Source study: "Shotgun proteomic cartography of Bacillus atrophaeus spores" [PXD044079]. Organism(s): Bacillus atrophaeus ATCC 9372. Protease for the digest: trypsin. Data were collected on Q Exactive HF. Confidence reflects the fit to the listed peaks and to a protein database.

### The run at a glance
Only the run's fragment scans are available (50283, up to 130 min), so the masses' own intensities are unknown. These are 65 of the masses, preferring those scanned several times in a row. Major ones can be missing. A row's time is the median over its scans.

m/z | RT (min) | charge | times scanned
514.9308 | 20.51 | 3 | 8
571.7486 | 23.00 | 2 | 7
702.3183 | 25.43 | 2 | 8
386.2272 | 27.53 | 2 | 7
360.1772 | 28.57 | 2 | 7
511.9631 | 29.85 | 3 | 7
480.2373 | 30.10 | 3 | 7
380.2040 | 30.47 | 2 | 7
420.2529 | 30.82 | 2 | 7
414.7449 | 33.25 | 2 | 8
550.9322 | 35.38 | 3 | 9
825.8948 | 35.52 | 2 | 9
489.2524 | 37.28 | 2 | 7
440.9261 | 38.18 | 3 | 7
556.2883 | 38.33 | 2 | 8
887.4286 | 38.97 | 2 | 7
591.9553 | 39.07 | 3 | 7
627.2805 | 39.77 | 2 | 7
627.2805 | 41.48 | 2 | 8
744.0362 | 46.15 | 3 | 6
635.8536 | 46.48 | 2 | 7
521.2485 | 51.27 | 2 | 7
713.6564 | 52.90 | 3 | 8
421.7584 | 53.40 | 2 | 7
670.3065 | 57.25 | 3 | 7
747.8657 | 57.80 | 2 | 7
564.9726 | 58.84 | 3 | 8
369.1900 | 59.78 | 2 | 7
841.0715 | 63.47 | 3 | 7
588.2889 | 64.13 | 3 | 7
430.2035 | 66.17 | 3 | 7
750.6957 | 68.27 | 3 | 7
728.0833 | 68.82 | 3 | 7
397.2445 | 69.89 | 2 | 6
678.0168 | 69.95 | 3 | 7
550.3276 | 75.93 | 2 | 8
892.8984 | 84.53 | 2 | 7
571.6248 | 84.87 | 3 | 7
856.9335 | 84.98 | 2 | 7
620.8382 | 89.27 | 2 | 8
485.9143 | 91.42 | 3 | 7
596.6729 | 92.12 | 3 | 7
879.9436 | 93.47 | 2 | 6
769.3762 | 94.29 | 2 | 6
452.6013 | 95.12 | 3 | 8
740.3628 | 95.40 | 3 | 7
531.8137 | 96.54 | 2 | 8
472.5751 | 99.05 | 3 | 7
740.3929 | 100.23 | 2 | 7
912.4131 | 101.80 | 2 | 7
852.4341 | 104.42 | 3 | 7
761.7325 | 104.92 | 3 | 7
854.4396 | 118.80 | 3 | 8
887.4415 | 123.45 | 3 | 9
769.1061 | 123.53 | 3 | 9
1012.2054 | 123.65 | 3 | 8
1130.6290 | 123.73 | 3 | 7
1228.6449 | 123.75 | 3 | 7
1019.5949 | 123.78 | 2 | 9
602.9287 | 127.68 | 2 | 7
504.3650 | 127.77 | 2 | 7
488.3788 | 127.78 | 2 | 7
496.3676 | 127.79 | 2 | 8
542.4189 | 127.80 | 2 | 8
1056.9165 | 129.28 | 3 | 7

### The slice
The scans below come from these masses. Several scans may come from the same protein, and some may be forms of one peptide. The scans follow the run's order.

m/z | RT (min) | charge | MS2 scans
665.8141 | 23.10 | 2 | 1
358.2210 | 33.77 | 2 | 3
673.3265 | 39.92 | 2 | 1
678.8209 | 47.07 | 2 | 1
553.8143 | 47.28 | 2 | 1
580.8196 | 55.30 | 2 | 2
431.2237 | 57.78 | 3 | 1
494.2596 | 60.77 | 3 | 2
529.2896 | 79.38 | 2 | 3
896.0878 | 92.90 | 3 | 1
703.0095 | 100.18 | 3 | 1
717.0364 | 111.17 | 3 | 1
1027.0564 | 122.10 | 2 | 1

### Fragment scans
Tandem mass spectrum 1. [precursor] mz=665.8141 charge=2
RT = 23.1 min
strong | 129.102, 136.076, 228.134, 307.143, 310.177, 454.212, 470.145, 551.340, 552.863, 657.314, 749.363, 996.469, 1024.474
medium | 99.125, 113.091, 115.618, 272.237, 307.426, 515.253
Best hit: RKDDAYQFC(cam)K
Conf.: very likely
Fragment assignments: 307.143 is y2; 129.102 is y1-H2O; 1024.474 is b8; 749.363 is b6; 454.212 is y3; 136.076 is immonium Y; 515.253 is b4

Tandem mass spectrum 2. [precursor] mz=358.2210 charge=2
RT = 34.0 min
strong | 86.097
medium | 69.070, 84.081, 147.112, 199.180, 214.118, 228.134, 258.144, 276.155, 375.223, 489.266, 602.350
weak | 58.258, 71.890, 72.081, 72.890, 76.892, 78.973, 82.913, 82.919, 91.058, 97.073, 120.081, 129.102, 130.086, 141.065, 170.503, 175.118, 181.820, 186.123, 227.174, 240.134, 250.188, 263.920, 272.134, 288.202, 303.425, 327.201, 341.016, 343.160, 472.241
Best hit: LIEAAAK
Conf.: long shot
Other contenders: IIEAAAK [long shot]
Fragment assignments for the leading candidate: 86.097 is immonium L/I; 199.180 is a2; 489.266 is y5; 602.350 is y6; 147.112 is y1; 84.081 is immonium K-NH3; 214.118 is AAA internal; 129.102 is y1-H2O; 227.174 is b2; 343.160 is EAAA internal; 472.241 is y5-NH3; 130.086 is y1-NH3

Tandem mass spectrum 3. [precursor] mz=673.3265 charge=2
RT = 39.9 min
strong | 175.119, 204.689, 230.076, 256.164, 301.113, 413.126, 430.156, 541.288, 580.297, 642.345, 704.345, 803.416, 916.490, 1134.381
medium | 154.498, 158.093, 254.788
Best hit: DNAEIVYGHTAR
Conf.: near certain
Fragment assignments: 704.345 is y6; 803.416 is y7; 230.076 is b2; 175.119 is y1; 916.490 is y8; 430.156 is b4; 301.113 is b3; 541.288 is y5; 413.126 is b4-NH3; 158.093 is y1-NH3

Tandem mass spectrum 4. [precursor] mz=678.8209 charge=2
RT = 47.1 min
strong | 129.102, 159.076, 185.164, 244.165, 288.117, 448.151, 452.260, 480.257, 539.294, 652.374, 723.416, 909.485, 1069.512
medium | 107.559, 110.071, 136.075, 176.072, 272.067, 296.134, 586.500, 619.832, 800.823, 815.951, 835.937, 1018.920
Best hit: TGEC(cam)WAISAHPK
Conf.: near certain
Fragment assignments: 723.416 is y7; 539.294 is y5; 244.165 is y2; 909.485 is y8; 1069.512 is y9; 129.102 is y1-H2O; 652.374 is y6; 159.076 is b2; 452.260 is y4; 288.117 is b3; 448.151 is b4; 110.071 is immonium H; 296.134 is SAH internal

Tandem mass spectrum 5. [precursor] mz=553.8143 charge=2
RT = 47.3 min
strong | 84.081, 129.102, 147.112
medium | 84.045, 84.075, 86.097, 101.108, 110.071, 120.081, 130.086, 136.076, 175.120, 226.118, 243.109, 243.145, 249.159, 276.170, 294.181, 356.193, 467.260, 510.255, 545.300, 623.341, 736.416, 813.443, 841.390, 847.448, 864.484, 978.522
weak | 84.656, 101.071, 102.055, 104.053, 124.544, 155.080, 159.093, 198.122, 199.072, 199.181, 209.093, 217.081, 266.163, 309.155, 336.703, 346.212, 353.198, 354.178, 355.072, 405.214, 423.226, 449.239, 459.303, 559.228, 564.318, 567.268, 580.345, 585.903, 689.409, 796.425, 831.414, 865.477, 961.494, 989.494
Best hit: KNQLISEFK
Conf.: near certain
Fragment assignments: 84.081 is immonium K-NH3; 129.102 is y1-H2O; 147.112 is y1; 294.181 is y2; 86.097 is immonium L/I; 978.522 is y8; 120.081 is immonium F; 510.255 is y4; 130.086 is y1-NH3; 545.300 is precursor-NH3++; 864.484 is y7; 623.341 is y5; 736.416 is y6; 101.108 is a1; 243.109 is NQ internal; 356.193 is NQL internal; 226.118 is b2-NH3; 813.443 is b7; 847.448 is y7-NH3; 276.170 is y2-H2O; 467.260 is b4-NH3; 84.045 is immonium E-H2O; 243.145 is b2; 580.345 is b5-NH3; 961.494 is y8-NH3; 217.081 is SE internal; 102.055 is immonium E; 423.226 is y3; 101.071 is immonium Q; 354.178 is b3-NH3; 796.425 is b7-NH3; 353.198 is b3-H2O; 405.214 is y3-H2O; 199.072 is SE-H2O internal

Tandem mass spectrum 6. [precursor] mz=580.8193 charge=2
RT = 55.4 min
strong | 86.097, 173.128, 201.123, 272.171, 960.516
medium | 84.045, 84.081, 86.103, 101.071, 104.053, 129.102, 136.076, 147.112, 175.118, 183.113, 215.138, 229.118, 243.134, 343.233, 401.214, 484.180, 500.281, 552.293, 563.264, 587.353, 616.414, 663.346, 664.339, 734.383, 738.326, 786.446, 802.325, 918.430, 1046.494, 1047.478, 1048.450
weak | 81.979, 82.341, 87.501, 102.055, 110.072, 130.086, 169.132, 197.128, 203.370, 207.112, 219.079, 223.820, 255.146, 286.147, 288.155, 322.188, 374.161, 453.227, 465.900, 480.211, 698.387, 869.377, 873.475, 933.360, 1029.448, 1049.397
Best hit: TVSSAQPFPVK
Conf.: near certain
Fragment assignments: 173.128 is a2; 960.516 is y9; 201.123 is b2; 587.353 is y5; 343.233 is y3; 129.102 is y1-H2O; 84.081 is immonium K-NH3; 147.112 is y1; 101.071 is immonium Q; 84.045 is immonium Q-NH3; 183.113 is b2-H2O; 786.446 is y7; 873.475 is y8; 698.387 is y6-NH3; 130.086 is y1-NH3; 288.155 is b3

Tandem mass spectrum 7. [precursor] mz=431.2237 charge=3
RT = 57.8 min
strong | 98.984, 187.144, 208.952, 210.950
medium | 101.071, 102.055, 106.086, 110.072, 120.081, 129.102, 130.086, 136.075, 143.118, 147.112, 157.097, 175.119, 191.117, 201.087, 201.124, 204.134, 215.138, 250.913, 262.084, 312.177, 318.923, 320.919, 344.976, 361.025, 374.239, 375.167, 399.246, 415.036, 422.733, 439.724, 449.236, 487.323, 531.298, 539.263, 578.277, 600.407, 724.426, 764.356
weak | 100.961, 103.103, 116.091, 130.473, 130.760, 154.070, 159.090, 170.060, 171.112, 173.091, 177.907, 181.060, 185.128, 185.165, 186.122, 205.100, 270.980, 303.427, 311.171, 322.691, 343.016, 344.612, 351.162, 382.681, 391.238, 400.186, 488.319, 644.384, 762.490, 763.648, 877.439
Best hit: TLAELWEHHR
Conf.: near certain
Fragment assignments: 187.144 is a2; 175.119 is y1; 764.356 is y5; 578.277 is y4; 215.138 is b2; 539.263 is y8++; 312.177 is y2; 449.236 is y3; 110.072 is immonium H; 102.055 is immonium E; 877.439 is y6; 382.681 is y5++; 159.090 is immonium W

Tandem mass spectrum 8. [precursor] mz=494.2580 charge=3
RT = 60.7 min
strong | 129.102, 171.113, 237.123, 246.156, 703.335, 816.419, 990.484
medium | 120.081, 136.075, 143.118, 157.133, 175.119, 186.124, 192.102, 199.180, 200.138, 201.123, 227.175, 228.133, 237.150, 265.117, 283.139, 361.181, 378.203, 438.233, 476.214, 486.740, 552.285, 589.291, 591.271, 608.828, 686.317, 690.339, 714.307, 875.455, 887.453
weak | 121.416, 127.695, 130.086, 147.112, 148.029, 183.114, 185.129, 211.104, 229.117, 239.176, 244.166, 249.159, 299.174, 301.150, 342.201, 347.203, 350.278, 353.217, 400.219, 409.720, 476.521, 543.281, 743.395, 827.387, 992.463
Best hit: unidentified

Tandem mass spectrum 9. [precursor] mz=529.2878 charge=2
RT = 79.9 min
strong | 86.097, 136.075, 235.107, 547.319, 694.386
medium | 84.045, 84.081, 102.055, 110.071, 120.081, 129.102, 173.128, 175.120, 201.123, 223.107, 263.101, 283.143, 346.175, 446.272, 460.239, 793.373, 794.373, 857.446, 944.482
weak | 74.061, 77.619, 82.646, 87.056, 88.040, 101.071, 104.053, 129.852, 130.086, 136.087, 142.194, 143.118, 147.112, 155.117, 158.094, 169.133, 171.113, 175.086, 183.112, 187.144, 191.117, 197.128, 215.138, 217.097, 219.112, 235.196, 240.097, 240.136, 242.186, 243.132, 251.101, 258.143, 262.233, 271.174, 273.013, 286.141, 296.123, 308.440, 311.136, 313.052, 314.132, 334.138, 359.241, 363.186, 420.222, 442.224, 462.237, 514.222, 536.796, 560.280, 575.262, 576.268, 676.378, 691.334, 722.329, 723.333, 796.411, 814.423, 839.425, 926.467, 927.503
Best hit: ISYFTSALR
Conf.: near certain
Fragment assignments: 86.097 is immonium L/I; 136.075 is immonium Y; 547.319 is y5; 694.386 is y6; 944.482 is y8; 857.446 is y7; 173.128 is a2; 120.081 is immonium F; 201.123 is b2; 283.143 is YF-CO internal; 223.107 is SY-CO internal; 175.120 is y1; 446.272 is y4; 346.175 is b3-H2O; 74.061 is immonium T; 676.378 is y6-H2O; 311.136 is YF internal; 926.467 is y8-H2O; 183.112 is b2-H2O; 251.101 is SY internal; 359.241 is y3; 420.222 is y7-H2O++; 271.174 is y2-NH3; 158.094 is y1-NH3
Likely co-fragmented peptide: DFAFDPSEK/2 at m/z 528.24, with 147.112 is y1; 263.101 is b2; 334.138 is b3; 363.186 is y3; 460.239 is y4; 575.262 is y5; 722.329 is y6; 793.373 is y7

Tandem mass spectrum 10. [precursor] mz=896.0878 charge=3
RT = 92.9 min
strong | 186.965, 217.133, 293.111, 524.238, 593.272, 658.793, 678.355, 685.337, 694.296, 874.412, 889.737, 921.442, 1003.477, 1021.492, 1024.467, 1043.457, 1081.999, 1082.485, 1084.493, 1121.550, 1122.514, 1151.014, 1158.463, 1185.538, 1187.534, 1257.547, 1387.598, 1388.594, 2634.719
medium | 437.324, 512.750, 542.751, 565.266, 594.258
Best hit: unknown

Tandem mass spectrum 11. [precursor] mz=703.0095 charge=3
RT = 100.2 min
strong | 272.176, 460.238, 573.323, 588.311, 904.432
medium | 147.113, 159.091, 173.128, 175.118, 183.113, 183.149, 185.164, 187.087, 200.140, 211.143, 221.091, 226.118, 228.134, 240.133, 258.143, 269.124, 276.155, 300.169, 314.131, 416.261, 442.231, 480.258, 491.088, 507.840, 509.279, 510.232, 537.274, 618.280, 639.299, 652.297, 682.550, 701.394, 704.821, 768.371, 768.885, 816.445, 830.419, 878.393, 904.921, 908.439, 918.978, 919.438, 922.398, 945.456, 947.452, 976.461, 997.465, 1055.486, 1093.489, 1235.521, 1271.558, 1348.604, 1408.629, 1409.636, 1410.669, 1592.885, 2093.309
Best hit: IWGGTALHDTFGYDIPSEK
Conf.: near certain
Fragment assignments: 460.238 is y4; 272.176 is a2; 904.432 is y17++; 573.323 is y5; 300.169 is b2; 183.149 is IP-CO internal; 159.091 is immonium W; 147.113 is y1; 221.091 is GY internal; 997.465 is y18++; 704.821 is y12++; 908.439 is y8; 1271.558 is y11; 1409.636 is y12 13C; 276.155 is y2; 1408.629 is y12; 442.231 is y4-H2O; 258.143 is y2-H2O; 211.143 is IP internal; 1055.486 is y9; 314.131 is PSE internal

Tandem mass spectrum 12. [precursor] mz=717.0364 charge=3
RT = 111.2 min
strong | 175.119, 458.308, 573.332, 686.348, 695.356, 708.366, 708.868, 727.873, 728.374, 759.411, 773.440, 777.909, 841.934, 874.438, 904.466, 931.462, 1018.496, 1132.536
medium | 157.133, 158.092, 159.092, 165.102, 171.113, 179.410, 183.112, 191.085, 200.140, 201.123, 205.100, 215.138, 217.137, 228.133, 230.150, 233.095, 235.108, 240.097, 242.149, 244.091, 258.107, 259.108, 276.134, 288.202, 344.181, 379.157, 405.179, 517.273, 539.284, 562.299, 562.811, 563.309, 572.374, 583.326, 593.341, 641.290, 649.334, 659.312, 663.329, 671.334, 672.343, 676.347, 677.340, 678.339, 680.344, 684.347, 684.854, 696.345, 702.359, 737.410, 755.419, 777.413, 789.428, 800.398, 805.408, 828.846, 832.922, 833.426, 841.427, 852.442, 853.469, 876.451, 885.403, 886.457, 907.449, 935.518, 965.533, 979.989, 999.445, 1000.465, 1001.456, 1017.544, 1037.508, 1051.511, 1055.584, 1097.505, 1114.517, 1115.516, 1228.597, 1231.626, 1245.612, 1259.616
Best hit: TKTELVTMINSGDWDGLLR
Conf.: near certain
Fragment assignments: 175.119 is y1; 458.308 is y4; 931.462 is y8; 1132.536 is y10; 759.411 is y6; 1018.496 is y9; 773.440 is b7; 874.438 is y7; 1115.516 is y10-NH3; 288.202 is y2; 159.092 is immonium W; 1114.517 is y10-H2O; 1245.612 is y11; 344.181 is TEL internal; 230.150 is b2; 158.092 is y1-NH3; 1228.597 is y11-NH3

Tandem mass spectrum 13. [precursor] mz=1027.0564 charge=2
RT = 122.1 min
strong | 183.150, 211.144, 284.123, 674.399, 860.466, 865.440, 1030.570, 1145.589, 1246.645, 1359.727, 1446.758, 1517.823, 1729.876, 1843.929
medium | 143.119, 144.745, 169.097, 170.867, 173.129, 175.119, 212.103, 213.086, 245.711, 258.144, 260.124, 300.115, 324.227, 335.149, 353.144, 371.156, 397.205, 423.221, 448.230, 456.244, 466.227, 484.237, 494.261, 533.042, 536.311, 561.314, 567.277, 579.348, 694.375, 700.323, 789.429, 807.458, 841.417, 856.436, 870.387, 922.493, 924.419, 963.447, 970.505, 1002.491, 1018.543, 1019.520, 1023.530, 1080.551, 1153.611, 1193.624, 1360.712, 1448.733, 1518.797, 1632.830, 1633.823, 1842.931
Best hit: IPLPDASITDGLADILIC(cam)R
Conf.: near certain
Fragment assignments: 1246.645 is y11; 211.144 is b2; 1729.876 is y16; 1030.570 is y9; 865.440 is y16++; 674.399 is y5; 1446.758 is y13; 183.150 is a2; 284.123 is PDA internal; 1145.589 is y10; 1359.727 is y12; 860.466 is y7; 1843.929 is y17 13C; 324.227 is b3; 970.505 is y18++; 213.086 is PD internal; 789.429 is y6; 1842.931 is y17; 561.314 is y4; 335.149 is y2; 856.436 is y16-H2O++; 1633.823 is y15 13C; 371.156 is PDAS internal; 448.230 is y3; 484.237 is PDASI internal; 1632.830 is y15; 175.119 is y1; 1023.530 is b10; 397.205 is LPDA internal; 694.375 is b7; 1193.624 is b12; 494.261 is PLPDA internal; 807.458 is b8; 536.311 is b5; 1018.543 is precursor-NH3++; 1080.551 is b11; 423.221 is PLPD internal

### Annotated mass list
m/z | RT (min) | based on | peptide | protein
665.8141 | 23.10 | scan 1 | RKDDAYQFC(cam)K | Diacylglycerol kinase (A0ABN3ZDK4)
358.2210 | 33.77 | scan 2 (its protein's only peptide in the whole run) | LIEAAAK (only a guess) | Acetyltransferase (A0ABN3ZKN2), if the peptide is right (rests on one peptide)
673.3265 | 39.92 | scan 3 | DNAEIVYGHTAR | Mannose-6-phosphate isomerase (A0ABM5M1M9)
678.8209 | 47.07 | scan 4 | TGEC(cam)WAISAHPK | Mannose-6-phosphate isomerase (A0ABM5M1M9)
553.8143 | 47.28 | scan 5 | KNQLISEFK | rpsO
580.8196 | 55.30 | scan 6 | TVSSAQPFPVK | Diacylglycerol kinase (A0ABN3ZDK4)
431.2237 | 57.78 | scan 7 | TLAELWEHHR | Mannose-6-phosphate isomerase (A0ABM5M1M9)
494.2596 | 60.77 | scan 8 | unknown | -
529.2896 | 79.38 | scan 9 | ISYFTSALR | Diacylglycerol kinase (A0ABN3ZDK4)
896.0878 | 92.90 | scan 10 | unknown | -
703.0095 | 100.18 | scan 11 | IWGGTALHDTFGYDIPSEK | Mannose-6-phosphate isomerase (A0ABM5M1M9)
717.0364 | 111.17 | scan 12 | TKTELVTMINSGDWDGLLR | Mannose-6-phosphate isomerase (A0ABM5M1M9)
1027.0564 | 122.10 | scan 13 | IPLPDASITDGLADILIC(cam)R | Diacylglycerol kinase (A0ABN3ZDK4)

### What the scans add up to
- Scans 1, 6, 9 and 13: 4 peptides of Diacylglycerol kinase (BATR1942_10310, A0ABN3ZDK4). These scans cover residues 44-53, 160-179 and 207-225 of its 300 residues.
- Scans 3, 4, 7, 11 and 12: 5 peptides of Mannose-6-phosphate isomerase (BATR1942_15780, A0ABM5M1M9). These scans cover residues 16-46, 60-69 and 125-155 of its 316 residues.